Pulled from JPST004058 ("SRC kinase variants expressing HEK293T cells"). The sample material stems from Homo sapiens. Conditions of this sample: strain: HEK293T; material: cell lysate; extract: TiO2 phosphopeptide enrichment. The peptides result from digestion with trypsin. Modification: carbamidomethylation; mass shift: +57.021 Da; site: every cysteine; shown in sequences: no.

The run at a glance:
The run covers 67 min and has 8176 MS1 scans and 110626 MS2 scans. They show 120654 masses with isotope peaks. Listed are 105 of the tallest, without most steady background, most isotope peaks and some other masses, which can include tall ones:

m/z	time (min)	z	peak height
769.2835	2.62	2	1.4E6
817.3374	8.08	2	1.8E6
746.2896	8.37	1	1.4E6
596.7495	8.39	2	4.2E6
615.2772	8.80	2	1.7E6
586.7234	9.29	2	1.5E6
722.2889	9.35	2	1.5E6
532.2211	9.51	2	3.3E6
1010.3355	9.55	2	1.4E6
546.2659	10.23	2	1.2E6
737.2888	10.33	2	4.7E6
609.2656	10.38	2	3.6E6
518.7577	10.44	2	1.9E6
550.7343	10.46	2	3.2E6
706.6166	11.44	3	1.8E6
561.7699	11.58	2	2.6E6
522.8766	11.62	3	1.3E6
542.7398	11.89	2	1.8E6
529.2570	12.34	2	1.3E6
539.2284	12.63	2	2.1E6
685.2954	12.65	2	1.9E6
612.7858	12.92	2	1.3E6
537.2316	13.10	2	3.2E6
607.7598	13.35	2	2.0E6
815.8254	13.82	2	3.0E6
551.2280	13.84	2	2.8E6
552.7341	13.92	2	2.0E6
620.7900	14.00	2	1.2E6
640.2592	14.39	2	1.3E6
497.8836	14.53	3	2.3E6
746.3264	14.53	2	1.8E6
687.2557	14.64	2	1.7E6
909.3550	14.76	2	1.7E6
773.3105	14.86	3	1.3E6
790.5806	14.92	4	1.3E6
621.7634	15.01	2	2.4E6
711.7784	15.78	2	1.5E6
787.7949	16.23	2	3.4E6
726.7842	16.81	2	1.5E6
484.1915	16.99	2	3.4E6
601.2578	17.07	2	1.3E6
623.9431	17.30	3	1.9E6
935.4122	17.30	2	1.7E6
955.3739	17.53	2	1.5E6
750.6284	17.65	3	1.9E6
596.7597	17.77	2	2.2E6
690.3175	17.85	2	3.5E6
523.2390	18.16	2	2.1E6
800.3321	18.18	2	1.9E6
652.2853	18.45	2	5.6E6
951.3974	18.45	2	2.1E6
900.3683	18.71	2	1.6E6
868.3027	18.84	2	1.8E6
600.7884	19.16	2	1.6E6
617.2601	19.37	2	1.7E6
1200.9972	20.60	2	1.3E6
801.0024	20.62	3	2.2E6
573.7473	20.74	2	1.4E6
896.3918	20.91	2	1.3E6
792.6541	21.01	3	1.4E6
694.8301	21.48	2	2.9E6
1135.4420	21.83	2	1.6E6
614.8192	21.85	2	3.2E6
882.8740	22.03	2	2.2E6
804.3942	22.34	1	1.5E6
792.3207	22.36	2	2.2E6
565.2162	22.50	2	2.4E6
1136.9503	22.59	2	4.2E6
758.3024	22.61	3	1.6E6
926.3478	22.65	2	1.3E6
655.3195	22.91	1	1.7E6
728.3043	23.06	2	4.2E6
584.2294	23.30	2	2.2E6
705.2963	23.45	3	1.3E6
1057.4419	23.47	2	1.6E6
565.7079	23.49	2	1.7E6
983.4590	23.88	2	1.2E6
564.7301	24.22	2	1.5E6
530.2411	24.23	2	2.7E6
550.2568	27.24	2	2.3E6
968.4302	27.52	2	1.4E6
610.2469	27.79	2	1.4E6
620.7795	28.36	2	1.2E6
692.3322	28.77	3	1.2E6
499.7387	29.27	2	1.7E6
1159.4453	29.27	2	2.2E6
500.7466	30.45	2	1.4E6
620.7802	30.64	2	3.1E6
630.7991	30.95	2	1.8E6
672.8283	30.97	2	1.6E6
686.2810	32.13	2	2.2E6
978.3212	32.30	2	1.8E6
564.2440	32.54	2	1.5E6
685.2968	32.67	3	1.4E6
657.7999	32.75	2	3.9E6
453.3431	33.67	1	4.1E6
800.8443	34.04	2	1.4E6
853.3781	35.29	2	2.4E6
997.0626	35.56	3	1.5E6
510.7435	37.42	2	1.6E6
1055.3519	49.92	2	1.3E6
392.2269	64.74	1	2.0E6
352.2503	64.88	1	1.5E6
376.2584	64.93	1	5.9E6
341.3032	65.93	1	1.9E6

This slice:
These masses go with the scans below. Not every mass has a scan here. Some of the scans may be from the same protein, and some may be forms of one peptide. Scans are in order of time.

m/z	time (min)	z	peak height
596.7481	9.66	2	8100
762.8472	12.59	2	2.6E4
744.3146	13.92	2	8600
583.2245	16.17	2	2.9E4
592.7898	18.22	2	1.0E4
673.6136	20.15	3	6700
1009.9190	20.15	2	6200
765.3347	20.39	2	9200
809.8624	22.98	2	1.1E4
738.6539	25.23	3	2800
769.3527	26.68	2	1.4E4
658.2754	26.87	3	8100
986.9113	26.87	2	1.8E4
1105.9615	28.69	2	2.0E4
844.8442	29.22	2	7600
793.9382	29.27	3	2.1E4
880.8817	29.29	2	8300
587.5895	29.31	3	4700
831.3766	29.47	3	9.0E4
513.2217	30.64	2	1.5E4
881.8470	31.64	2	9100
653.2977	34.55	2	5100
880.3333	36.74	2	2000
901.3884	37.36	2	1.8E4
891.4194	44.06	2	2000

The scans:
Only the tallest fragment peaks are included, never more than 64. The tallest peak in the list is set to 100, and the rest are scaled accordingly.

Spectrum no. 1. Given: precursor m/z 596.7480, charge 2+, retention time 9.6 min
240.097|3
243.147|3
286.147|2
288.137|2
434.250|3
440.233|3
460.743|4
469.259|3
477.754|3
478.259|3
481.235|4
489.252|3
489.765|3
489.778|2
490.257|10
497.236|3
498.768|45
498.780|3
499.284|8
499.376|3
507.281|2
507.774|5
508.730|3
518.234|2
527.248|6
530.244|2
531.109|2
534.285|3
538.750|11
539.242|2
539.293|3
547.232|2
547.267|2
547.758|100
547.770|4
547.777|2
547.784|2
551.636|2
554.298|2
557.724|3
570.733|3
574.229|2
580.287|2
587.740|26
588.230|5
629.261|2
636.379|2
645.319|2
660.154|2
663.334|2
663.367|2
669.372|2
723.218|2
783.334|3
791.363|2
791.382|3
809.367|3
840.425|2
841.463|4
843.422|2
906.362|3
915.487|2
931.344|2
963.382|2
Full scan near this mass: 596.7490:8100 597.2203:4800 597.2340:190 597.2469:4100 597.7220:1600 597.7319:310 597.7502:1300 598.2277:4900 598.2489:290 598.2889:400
Possible peptides: unidentified

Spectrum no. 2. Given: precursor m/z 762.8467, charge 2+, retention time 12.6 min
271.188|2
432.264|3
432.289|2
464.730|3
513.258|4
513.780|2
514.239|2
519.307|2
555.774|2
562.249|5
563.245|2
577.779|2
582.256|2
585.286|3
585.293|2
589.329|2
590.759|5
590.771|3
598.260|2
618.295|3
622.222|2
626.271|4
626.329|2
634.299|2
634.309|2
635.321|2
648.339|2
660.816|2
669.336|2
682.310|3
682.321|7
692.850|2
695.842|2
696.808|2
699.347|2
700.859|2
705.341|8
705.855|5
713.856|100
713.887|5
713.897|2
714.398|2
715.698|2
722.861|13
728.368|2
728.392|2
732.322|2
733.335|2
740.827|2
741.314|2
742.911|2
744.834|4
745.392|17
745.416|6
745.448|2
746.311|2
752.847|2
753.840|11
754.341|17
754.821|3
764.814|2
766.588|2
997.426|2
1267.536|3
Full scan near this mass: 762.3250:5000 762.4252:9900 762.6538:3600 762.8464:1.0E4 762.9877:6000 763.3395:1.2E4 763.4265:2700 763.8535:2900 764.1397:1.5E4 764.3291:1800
Possible peptides:
1) ASVSGPNS[Phospho]PSETRR, 0.99
Protein: E3 ubiquitin-protein ligase Midline-1 (MID1, O15344)
Fragment matches: 432.264 is y3 | 464.730 is y8-H3PO4^2 | 513.258 is y9-H3PO4^2 | 562.249 is y9^2 | 585.286 is y11-H3PO4^2 | 590.759 is y10^2 | 648.339 is y5 | 682.310 is b8-H3PO4 | 713.856 is precursor-H3PO4^2 | 728.368 is y6-NH3 | 745.392 is y6 | 753.840 is precursor-H2O^2 | 754.341 is precursor-H2O^2 13C | 1267.536 is y11

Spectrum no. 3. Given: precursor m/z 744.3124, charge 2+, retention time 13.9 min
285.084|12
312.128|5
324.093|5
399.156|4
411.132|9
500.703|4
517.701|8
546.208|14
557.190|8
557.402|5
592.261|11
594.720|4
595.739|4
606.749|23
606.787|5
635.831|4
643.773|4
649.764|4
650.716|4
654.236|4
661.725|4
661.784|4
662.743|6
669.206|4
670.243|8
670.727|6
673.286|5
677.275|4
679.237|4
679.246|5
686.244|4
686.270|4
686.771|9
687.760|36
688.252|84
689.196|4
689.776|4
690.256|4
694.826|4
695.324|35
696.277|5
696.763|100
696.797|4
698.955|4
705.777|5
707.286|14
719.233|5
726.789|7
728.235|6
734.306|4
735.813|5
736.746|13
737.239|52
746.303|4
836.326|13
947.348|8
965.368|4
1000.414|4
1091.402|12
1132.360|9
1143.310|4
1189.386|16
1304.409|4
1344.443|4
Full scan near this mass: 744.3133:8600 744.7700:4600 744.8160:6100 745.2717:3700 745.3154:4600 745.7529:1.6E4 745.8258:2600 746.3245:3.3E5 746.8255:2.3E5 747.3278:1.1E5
Possible peptides:
1) FQPDGRS[Phospho]DESAAK, 0.40
2) FQPDGRSDES[Phospho]AAK, 0.20
Localization is not certain.
Protein: Pumilio homolog 3 (PUM3, Q15397), if the peptide is right
Fragment matches, assuming the first: 500.703 is y9^2 | 606.749 is y11^2 | 661.784 is y12-H2O^2 | 662.743 is b12-NH3^2 | 695.324 is precursor-H3PO4^2 | 735.813 is precursor-NH3^2 | 965.368 is b8-H2O | 1000.414 is y9

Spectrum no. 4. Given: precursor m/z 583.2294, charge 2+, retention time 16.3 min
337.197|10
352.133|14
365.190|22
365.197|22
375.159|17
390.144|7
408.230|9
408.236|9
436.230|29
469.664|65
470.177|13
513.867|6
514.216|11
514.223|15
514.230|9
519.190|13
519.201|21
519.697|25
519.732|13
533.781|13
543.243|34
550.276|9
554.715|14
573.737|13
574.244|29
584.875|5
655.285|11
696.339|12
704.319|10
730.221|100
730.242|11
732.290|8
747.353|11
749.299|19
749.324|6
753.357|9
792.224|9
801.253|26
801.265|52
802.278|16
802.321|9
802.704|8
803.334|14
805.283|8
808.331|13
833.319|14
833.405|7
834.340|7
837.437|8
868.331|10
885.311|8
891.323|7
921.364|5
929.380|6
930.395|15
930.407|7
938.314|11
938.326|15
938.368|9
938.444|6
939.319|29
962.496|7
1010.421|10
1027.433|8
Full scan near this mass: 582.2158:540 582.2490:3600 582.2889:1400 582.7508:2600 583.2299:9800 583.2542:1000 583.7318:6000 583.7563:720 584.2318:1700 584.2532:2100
Possible peptides:
1) GAVHAPY[Phospho]Y[Phospho]K, 0.99
Protein: TRPM8 channel-associated factor 1 (TCAF1, Q9Y4C2)
Fragment matches: 337.197 is a4 | 365.190 is b4 | 390.144 is y2 | 408.236 is a5 | 436.230 is b5 | 469.664 is y6^2 | 519.201 is y7^2 | 554.715 is y8^2 | 730.221 is y4 | 801.265 is y5 | 938.326 is y6

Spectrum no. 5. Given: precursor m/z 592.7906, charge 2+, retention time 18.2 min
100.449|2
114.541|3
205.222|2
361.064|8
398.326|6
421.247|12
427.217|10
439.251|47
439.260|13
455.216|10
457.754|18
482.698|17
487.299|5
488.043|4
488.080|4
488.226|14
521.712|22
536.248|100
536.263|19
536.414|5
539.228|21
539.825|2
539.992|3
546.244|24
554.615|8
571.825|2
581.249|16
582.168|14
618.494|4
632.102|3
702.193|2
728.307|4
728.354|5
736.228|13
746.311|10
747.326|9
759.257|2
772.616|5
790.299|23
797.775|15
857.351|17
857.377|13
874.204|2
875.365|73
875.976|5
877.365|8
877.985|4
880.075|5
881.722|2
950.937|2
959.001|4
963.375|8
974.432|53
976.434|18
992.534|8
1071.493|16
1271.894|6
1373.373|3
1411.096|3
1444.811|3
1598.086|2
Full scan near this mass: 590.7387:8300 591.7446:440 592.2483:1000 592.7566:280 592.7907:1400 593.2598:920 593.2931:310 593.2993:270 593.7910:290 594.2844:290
Possible peptides:
1) LPVEEAY[Phospho]KR, 0.99
Protein: Desmoplakin (DSP, P15924)
Fragment matches: 421.247 is b4-H2O | 439.251 is b4 | 455.216 is PVEE internal | 536.248 is y8^2 | 546.244 is y3 | 728.307 is y5-H2O | 746.311 is y5 | 857.351 is y6-H2O | 875.365 is y6 | 974.432 is y7 | 1071.493 is y8

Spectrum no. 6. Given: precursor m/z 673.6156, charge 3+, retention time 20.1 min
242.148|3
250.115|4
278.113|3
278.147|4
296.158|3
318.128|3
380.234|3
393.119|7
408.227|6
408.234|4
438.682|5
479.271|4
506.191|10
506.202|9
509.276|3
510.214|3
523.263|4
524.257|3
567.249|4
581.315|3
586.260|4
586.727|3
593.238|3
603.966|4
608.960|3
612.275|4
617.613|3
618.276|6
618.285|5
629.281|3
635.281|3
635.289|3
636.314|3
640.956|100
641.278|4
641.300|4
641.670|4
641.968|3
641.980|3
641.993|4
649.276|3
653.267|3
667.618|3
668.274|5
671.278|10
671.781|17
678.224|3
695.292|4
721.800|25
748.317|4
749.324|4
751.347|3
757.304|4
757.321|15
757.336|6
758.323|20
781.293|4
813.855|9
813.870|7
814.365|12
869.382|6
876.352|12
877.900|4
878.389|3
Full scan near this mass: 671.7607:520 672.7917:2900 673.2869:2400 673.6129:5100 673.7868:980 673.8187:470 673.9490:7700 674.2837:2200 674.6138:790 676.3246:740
Possible peptides:
1) S[Phospho]PQLATPGSSHPGEEECR, 0.90
Protein: Histone-lysine N-methyltransferase SETD5 (SETD5, Q9C0A6)
Fragment matches: 242.148 is QL internal | 318.128 is y2-NH3 | 393.119 is b3 | 408.227 is b4-H3PO4 | 438.682 is y7^2 | 479.271 is b5-H3PO4 | 506.202 is b4 | 523.263 is b11-H3PO4^2 | 593.238 is y4 | 640.956 is precursor-H3PO4^3 | 649.276 is b13^2 | 667.618 is precursor-H2O^3 | 671.278 is y12^2 | 721.800 is y13^2 | 748.317 is y14-H2O^2 | 757.321 is y14^2 | 758.323 is b7-NH3 | 813.855 is y15^2 | 814.365 is b8-H2O | 869.382 is y16-NH3^2 | 876.352 is y7 | 877.900 is y16^2

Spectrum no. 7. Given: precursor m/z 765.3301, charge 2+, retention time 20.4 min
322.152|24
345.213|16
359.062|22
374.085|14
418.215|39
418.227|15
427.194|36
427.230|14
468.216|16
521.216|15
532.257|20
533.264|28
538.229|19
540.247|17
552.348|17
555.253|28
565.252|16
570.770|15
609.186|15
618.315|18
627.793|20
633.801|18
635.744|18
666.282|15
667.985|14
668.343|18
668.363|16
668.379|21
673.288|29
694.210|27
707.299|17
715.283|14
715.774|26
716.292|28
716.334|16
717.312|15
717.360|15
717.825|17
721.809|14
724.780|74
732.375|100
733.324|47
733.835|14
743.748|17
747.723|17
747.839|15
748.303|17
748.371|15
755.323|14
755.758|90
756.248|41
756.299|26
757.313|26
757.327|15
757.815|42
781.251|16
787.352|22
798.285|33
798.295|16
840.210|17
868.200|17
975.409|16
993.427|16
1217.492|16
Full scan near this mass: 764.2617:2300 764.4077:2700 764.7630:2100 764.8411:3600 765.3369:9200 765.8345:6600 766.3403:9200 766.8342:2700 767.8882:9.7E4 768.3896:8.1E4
Possible peptides:
1) SPQNQY[Phospho]PAELM[Oxidation]R, 0.99
Protein: DNA replication licensing factor MCM7 (MCM7, P33993)
Fragment matches: 322.152 is y2 | 418.215 is y3-NH3 | 427.194 is b4 | 538.229 is b5-NH3 | 555.253 is b5 | 673.288 is y10^2 | 716.334 is precursor-H3PO4^2 | 721.809 is y11^2 | 732.375 is y6 | 733.324 is precursor-CH4SO^2 | 781.251 is b6-NH3 | 798.285 is b6 | 975.409 is y7 | 1217.492 is y9

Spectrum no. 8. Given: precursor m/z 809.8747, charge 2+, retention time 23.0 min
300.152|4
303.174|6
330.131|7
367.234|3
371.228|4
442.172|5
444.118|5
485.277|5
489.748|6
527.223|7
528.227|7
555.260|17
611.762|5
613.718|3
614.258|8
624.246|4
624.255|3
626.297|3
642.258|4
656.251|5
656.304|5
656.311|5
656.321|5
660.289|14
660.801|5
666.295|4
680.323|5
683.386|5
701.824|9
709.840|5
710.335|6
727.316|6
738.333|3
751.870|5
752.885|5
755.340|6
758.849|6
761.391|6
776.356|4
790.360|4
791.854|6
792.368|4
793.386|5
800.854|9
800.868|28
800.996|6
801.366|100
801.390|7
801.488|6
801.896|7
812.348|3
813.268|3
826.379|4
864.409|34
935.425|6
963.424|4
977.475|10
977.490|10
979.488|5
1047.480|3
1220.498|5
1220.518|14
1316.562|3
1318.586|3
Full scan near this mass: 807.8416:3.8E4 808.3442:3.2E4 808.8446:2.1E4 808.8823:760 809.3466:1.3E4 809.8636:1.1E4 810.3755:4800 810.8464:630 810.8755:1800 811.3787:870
Possible peptides:
1) EAVVY[Phospho]LAHTHDGAR, 0.99
Protein: Pumilio homolog 3 (PUM3, Q15397)
Fragment matches: 300.152 is b3 | 303.174 is y3 | 442.172 is VVY[Phospho] internal | 527.223 is VY[Phospho]LA internal | 555.260 is y5 | 614.258 is a5 | 624.246 is b5-H2O | 642.258 is b5 | 656.311 is y6 | 660.289 is y11^2 | 709.840 is y12^2 | 755.340 is b6 | 776.356 is y7-NH3 | 800.868 is precursor-H2O^2 | 801.366 is precursor-NH3^2 | 826.379 is b7 | 864.409 is y8 | 963.424 is b8 | 977.490 is y9 | 1220.518 is y10 | 1316.562 is b11

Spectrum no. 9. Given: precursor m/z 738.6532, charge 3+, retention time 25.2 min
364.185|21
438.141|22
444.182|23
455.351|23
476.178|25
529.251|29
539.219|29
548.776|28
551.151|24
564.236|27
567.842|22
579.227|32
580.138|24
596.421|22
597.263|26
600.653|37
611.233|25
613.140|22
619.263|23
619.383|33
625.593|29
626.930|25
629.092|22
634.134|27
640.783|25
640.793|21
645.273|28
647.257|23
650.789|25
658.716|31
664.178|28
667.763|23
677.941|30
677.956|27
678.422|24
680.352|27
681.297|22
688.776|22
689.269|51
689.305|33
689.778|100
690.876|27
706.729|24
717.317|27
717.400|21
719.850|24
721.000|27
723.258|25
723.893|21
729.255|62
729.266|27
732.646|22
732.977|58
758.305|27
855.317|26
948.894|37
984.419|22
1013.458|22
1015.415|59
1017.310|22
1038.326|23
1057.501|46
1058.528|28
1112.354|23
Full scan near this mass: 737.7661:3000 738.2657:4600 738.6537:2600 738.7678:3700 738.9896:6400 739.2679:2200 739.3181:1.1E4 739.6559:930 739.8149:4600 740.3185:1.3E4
Possible peptides:
1) ALDM[Oxidation]SY[Phospho]DHKPEDEVELAR, 0.55
Protein: Protein phosphatase 1G (PPM1G, O15355), if the peptide is right
Fragment matches: 529.251 is y9^2 | 579.227 is b9^2 | 717.317 is precursor-CH4SO^3 | 732.646 is precursor-H2O^3 | 732.977 is precursor-NH3^3 | 855.317 is b14-NH3^2 | 948.894 is y15-H2O^2 | 1015.415 is y16^2 | 1057.501 is y9

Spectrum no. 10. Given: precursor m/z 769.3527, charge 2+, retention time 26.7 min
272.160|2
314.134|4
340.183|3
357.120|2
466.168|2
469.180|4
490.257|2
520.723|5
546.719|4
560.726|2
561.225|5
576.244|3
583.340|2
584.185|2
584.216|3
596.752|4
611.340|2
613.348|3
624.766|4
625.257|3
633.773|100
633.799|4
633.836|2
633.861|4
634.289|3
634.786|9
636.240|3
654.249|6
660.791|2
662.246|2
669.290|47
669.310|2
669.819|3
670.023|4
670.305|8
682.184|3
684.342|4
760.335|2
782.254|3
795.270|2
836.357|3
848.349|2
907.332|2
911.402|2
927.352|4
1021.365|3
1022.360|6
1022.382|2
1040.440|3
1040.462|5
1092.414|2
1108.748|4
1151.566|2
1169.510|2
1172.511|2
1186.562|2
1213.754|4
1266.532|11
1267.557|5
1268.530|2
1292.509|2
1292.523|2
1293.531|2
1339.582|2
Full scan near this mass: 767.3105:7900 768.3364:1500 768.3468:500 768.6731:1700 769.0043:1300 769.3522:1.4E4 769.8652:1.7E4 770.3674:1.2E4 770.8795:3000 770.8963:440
Possible peptides:
1) SIAPEIY[Phospho]GHEDVK, 0.99
Protein: DNA replication licensing factor MCM7 (MCM7, P33993)
Fragment matches: 272.160 is b3 | 357.120 is IY[Phospho] internal | 490.257 is y4 | 520.723 is y8^2 | 576.244 is y9-H2O^2 | 583.340 is a6 | 611.340 is b6 | 624.766 is y10-H2O^2 | 625.257 is y10-NH3^2 | 633.773 is y10^2 | 660.791 is y11-NH3^2 | 669.290 is y11^2 | 684.342 is y6 | 760.335 is precursor-H2O^2 | 836.357 is b7-H2O | 911.402 is b8 | 927.352 is y7 | 1040.440 is y8 | 1169.510 is y9 | 1266.532 is y10 | 1292.523 is b11 | 1293.531 is b11 13C

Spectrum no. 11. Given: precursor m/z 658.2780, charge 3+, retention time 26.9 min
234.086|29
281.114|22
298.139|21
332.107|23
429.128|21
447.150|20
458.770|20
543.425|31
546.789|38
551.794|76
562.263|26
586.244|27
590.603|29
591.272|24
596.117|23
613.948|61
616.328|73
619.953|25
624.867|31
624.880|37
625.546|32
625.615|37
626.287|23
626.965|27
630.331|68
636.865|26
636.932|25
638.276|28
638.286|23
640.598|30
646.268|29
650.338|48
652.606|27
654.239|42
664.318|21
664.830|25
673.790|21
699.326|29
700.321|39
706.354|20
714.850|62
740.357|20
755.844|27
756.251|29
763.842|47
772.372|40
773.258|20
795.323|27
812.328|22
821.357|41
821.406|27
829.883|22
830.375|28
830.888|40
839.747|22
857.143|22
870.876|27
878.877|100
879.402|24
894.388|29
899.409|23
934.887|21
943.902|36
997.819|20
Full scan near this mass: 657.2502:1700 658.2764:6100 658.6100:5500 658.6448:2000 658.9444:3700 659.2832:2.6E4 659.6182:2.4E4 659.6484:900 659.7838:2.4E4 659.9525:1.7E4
Possible peptides:
1) SEDDES[Phospho]GAGELTREELR, 0.90
Protein: DNA replication licensing factor MCM7 (MCM7, P33993)
Fragment matches: 332.107 is b3 | 429.128 is b4-H2O | 458.770 is y7^2 | 551.794 is y9^2 | 625.615 is precursor-H3PO4^3 | 650.338 is y12-H3PO4^2 | 652.606 is precursor-NH3^3 | 699.326 is y12^2 | 714.850 is y13-H3PO4^2 | 763.842 is y13^2 | 772.372 is y14-H3PO4^2 | 773.258 is b8-H3PO4 | 821.357 is y14^2 | 829.883 is y15-H3PO4^2 | 878.877 is y15^2 | 934.887 is y16-NH3^2

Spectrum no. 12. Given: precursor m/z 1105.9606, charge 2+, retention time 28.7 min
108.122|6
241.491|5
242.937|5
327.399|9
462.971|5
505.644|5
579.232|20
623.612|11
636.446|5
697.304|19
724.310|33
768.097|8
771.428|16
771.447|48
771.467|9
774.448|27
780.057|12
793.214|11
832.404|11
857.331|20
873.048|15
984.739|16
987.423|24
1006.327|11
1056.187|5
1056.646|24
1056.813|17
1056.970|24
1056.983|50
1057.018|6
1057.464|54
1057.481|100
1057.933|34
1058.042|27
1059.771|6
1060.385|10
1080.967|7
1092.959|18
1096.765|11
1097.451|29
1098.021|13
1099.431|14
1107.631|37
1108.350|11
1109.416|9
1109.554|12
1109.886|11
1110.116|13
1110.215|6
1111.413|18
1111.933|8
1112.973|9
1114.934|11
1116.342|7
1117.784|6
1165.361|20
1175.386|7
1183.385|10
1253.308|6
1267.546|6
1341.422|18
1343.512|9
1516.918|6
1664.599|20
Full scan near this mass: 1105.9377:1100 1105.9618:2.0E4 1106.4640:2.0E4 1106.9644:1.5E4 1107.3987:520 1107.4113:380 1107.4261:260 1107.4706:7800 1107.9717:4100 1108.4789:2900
Possible peptides:
1) SAYQEYDSDS[Phospho]DVPEELKR, 0.65
2) SAYQEYDS[Phospho]DSDVPEELKR, 0.10
3) SAYQEY[Phospho]DSDSDVPEELKR, 0.10
Localization is not certain.
Protein: Syndetin (VPS50, Q96JG6)
Fragment matches, assuming the first: 579.232 is b5 | 771.428 is y6 | 857.331 is b7 | 1056.970 is precursor-H3PO4^2 | 1057.464 is precursor-H3PO4^2 13C | 1097.451 is precursor-NH3^2 | 1267.546 is y10 | 1341.422 is b11

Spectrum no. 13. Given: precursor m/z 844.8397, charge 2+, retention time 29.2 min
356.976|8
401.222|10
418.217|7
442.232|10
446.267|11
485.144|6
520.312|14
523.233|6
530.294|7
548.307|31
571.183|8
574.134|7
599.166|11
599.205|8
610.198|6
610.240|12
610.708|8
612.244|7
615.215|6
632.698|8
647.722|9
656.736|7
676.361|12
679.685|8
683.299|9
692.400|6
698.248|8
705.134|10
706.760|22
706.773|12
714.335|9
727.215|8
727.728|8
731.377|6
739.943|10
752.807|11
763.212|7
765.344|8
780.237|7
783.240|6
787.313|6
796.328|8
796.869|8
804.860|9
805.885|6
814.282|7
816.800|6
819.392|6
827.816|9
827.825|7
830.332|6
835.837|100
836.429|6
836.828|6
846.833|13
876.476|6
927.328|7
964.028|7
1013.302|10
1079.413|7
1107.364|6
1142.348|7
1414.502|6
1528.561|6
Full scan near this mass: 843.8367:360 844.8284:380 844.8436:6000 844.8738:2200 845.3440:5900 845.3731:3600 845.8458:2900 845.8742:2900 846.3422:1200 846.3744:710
Possible peptides:
1) LYTGIQCY[Phospho]SCGMR, 0.85
Protein: Pre-mRNA cleavage complex 2 protein Pcf11 (PCF11, O94913)
Fragment matches: 520.312 is a5 | 530.294 is b5-H2O | 548.307 is b5 | 571.183 is y8^2 | 610.240 is y5 | 647.722 is y10-NH3^2 | 676.361 is b6 | 698.248 is y11-NH3^2 | 706.760 is y11^2 | 1013.302 is y7 | 1079.413 is b8

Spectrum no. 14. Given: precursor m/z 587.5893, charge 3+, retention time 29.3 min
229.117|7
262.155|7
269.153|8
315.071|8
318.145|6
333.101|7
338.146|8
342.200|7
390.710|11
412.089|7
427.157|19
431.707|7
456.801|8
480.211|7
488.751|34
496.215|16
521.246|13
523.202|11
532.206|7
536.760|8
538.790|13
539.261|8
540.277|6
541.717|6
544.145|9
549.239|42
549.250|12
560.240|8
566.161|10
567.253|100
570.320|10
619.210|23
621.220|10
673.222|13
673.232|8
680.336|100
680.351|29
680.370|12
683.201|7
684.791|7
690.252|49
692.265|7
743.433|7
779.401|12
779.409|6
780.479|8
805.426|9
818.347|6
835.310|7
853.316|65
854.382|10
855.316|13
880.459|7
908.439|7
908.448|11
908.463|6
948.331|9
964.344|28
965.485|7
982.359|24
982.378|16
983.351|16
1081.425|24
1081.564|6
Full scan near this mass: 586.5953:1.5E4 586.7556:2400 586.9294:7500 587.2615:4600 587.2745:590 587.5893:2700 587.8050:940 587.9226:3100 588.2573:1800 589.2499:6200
Possible peptides:
1) HAEASAIVEYAY[Phospho]NDK, 0.99
Protein: Pumilio homolog 3 (PUM3, Q15397)
Fragment matches: 229.117 is VE internal | 338.146 is b3 | 342.200 is IVE internal | 427.157 is y6^2 | 496.215 is b5 | 532.206 is y8-H2O^2 | 539.261 is a6 | 544.145 is AY[Phospho]ND internal | 549.239 is b6-H2O | 567.253 is b6 | 619.210 is y4 | 673.222 is y5-NH3 | 680.336 is b7 | 690.252 is y5 | 779.401 is b8 | 835.310 is y6-H2O | 853.316 is y6 | 880.459 is a9 | 908.448 is b9 | 964.344 is y7-H2O | 982.359 is y7 | 1081.425 is y8

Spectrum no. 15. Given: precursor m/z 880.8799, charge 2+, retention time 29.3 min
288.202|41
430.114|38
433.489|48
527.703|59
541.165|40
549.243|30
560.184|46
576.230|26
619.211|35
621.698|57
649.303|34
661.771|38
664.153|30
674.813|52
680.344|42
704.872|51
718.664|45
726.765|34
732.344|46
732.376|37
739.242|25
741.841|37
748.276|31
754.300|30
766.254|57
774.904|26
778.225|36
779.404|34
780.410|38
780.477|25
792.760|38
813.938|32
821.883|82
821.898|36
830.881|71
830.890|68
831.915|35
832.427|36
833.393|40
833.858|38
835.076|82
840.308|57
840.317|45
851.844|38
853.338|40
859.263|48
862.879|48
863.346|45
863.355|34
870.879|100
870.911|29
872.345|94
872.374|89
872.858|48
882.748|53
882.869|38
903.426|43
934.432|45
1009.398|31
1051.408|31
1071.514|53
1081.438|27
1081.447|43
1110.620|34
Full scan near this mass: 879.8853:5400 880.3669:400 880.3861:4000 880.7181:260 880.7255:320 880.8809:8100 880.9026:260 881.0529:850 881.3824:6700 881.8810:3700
The same neutral mass as scan 14, in a different charge state and at about the same time. Recurring here: scan 14's b7, b8, y4 and y8.
Possible peptides:
1) HAEASAIVEYAY[Phospho]NDK, 0.70
2) HAEASAIVEY[Phospho]AYNDK, 0.15
Localization is not certain.
Protein: Pumilio homolog 3 (PUM3, Q15397)
Fragment matches, assuming the first: 549.243 is b6-H2O | 619.211 is y4 | 680.344 is b7 | 779.404 is b8 | 872.374 is precursor-NH3^2 | 1071.514 is b10 | 1081.438 is y8

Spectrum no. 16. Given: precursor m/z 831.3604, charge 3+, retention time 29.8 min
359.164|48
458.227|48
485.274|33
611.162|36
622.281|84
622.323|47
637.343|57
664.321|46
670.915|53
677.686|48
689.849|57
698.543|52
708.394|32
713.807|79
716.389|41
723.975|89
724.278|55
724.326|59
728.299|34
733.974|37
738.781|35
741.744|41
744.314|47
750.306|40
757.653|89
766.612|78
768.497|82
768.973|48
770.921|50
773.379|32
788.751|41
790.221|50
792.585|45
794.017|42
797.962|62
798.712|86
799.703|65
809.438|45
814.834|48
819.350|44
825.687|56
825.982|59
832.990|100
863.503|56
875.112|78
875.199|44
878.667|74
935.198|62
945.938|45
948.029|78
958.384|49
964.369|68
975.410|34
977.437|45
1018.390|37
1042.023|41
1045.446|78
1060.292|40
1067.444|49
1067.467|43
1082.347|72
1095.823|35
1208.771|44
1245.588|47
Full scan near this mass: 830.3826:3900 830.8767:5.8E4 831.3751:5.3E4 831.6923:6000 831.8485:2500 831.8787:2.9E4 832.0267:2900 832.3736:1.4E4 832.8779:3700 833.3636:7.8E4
Possible peptides: unknown

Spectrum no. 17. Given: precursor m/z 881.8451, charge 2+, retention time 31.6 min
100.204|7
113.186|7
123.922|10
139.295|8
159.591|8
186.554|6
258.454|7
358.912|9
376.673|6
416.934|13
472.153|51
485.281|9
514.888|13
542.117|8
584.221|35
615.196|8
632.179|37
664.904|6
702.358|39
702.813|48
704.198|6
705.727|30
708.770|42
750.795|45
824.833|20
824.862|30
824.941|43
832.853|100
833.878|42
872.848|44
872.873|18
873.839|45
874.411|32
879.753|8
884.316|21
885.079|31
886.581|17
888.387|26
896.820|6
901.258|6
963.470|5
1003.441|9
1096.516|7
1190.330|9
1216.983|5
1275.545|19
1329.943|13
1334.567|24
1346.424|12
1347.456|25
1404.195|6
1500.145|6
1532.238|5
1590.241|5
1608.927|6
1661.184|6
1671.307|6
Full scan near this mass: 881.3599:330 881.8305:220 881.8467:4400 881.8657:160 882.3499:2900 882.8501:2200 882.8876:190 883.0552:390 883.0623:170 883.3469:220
Possible peptides:
1) DY[Phospho]ICKDDY[Phospho]IELR, 0.90
Protein: m7GpppN-mRNA hydrolase (DCP2, Q8IU60)
Fragment matches: 472.153 is b3 | 632.179 is b4 | 702.813 is y10^2 | 832.853 is precursor-H3PO4^2 | 872.848 is precursor-H2O^2 | 888.387 is y6 | 1346.424 is b9

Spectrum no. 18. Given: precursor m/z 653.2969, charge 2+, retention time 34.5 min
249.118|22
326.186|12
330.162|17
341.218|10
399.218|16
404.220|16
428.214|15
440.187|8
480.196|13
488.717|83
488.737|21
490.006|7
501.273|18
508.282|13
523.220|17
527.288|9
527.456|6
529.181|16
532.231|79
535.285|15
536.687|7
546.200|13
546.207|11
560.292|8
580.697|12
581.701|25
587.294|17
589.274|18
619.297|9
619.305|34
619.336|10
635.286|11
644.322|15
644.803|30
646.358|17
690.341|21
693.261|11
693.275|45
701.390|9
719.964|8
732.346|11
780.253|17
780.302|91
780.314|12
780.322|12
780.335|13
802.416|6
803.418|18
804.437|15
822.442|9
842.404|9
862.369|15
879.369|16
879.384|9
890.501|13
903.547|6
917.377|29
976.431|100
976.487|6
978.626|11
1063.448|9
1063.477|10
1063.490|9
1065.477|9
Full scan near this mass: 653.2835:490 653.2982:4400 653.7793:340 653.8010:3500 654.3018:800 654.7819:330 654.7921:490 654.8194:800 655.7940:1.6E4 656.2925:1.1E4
Possible peptides:
1) ELSPVSFQY[Phospho]R, 0.99
Protein: RWD domain-containing protein 4 (RWDD4, Q6NW29)
Fragment matches: 330.162 is b3 | 440.187 is y6^2 | 480.196 is y7-NH3^2 | 488.717 is y7^2 | 508.282 is b5-H2O | 523.220 is y8-H2O^2 | 529.181 is y3-NH3 | 532.231 is y8^2 | 546.207 is y3 | 693.275 is y4 | 780.302 is y5 | 879.369 is y6 | 976.431 is y7 | 1063.448 is y8

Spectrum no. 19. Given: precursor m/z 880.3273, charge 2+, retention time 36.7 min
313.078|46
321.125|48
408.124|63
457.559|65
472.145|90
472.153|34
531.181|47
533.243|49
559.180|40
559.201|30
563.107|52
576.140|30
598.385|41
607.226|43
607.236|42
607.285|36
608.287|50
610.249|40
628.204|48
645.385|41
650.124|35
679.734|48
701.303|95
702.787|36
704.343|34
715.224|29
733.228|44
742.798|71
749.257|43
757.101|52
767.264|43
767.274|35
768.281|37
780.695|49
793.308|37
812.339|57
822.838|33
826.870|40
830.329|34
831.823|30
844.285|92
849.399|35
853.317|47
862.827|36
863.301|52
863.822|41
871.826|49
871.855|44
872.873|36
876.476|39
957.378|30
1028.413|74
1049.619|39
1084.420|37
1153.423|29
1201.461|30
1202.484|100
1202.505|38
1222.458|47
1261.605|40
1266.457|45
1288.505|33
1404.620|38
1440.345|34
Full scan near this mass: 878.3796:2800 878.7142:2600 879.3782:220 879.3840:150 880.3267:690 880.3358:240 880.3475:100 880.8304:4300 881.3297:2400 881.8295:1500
Possible peptides:
1) DY[Phospho]LSSSFLCSDDDR, 0.90
Protein: Serine/threonine-protein kinase greatwall (MASTL, Q96GX5)
Fragment matches: 472.145 is b3 | 531.181 is a4 | 559.180 is b4 | 607.236 is y5 | 628.204 is b5-H2O | 701.303 is y12^2 | 715.224 is b6-H2O | 749.257 is y6-H2O | 767.264 is y6 | 871.826 is precursor-NH3^2 | 1153.423 is b9 | 1201.461 is y10 | 1222.458 is b10-H2O | 1288.505 is y11

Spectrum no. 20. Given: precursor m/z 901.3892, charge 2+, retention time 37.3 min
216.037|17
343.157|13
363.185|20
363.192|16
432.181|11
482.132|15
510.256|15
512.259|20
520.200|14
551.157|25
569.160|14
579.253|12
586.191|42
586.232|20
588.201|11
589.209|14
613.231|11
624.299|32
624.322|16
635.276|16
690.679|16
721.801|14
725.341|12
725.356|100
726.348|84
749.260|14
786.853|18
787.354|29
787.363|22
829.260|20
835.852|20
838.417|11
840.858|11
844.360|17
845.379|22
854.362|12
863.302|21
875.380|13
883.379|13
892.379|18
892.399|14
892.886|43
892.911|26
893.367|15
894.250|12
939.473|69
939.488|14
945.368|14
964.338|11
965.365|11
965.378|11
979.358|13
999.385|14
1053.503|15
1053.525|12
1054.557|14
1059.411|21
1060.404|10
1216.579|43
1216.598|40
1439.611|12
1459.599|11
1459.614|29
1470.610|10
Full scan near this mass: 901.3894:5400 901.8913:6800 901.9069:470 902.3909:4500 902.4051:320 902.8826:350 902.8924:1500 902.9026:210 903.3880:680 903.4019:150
Possible peptides:
1) NDLY[Phospho]YNTITNFSEK, 0.99
Protein: Helicase-like transcription factor (HLTF, Q14527)
Fragment matches: 343.157 is b3 | 363.185 is y3 | 510.256 is y4 | 569.160 is b4-NH3 | 586.191 is b4 | 624.299 is y5 | 721.801 is y11-NH3^2 | 725.341 is y6 | 749.260 is b5 | 786.853 is y12^2 | 787.354 is y12^2 13C | 835.852 is y13-NH3^2 | 838.417 is y7 | 844.360 is y13^2 | 863.302 is b6 | 892.379 is precursor-H2O^2 | 892.886 is precursor-NH3^2 | 939.473 is y8 | 964.338 is b7 | 1053.525 is y9 | 1059.411 is b8-H2O | 1060.404 is b8-NH3 | 1216.579 is y10 | 1439.611 is b11 | 1459.614 is y11

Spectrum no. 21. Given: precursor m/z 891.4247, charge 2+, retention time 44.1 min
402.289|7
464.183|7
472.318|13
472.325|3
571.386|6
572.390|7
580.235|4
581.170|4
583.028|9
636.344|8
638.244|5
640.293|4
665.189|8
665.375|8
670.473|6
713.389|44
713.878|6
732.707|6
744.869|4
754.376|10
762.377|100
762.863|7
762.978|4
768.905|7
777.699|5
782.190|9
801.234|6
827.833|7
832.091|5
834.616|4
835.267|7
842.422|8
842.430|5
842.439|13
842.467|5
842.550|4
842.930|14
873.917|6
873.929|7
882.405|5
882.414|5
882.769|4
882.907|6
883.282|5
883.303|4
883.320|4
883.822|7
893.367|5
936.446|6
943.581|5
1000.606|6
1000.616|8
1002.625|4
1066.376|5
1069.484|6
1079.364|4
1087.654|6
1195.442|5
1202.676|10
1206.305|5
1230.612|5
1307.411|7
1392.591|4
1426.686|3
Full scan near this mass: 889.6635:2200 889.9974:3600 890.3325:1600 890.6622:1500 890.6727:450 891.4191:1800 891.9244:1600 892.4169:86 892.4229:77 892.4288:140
Possible peptides:
1) EEPGS[Phospho]DSGTTAVVALIR, 0.99
Protein: Protein phosphatase 1G (PPM1G, O15355)
Fragment matches: 472.325 is y4 | 571.386 is y5 | 636.344 is y13-H3PO4^2 | 670.473 is y6 | 713.389 is y15-H3PO4^2 | 762.377 is y15^2 | 842.430 is precursor-H3PO4^2 | 842.550 is y8 | 882.414 is precursor-H2O^2 | 882.907 is precursor-NH3^2 | 943.581 is y9 | 1000.616 is y10 | 1087.654 is y11 | 1202.676 is y12 | 1426.686 is y14

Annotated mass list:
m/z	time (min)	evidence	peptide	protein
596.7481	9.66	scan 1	unknown	-
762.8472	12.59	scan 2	ASVSGPNS[Phospho]PSETRR	MID1
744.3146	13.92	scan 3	FQPDGRS[Phospho]DESAAK (only a guess)	PUM3, if the peptide is right
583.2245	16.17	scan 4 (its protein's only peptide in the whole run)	GAVHAPY[Phospho]Y[Phospho]K	TCAF1 (rests on one peptide)
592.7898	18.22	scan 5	LPVEEAY[Phospho]KR	DSP
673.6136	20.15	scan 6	S[Phospho]PQLATPGSSHPGEEECR	SETD5
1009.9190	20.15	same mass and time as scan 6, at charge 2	S[Phospho]PQLATPGSSHPGEEECR	SETD5
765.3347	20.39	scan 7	SPQNQY[Phospho]PAELM[Oxidation]R	MCM7
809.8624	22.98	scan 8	EAVVY[Phospho]LAHTHDGAR	PUM3
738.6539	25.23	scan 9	ALDM[Oxidation]SY[Phospho]DHKPEDEVELAR (uncertain)	PPM1G, if the peptide is right
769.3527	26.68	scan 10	SIAPEIY[Phospho]GHEDVK	MCM7
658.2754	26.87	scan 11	SEDDES[Phospho]GAGELTREELR	MCM7
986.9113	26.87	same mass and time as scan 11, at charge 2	SEDDES[Phospho]GAGELTREELR	MCM7
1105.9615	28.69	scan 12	SAYQEYDSDS[Phospho]DVPEELKR (site uncertain)	VPS50
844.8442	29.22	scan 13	LYTGIQCY[Phospho]SCGMR	PCF11
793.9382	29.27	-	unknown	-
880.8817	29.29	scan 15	HAEASAIVEYAY[Phospho]NDK (site uncertain)	PUM3
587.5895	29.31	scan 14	HAEASAIVEYAY[Phospho]NDK	PUM3
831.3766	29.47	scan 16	unknown	-
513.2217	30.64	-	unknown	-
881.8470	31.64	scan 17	DY[Phospho]ICKDDY[Phospho]IELR	DCP2
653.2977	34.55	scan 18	ELSPVSFQY[Phospho]R	RWDD4
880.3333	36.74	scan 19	DY[Phospho]LSSSFLCSDDDR	MASTL
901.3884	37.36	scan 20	NDLY[Phospho]YNTITNFSEK	HLTF
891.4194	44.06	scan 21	EEPGS[Phospho]DSGTTAVVALIR	PPM1G

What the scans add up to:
- Scans 7, 10 and 11: 3 peptides of DNA replication licensing factor MCM7 (MCM7, P33993). These scans cover residues 121-132, 309-325 and 339-351 of its 719 residues.
- Scans 8, 14 and 15: 2 peptides of Pumilio homolog 3 (PUM3, Q15397). These scans cover residues 248-262 and 353-366 of its 648 residues. Scan 3 may belong here too.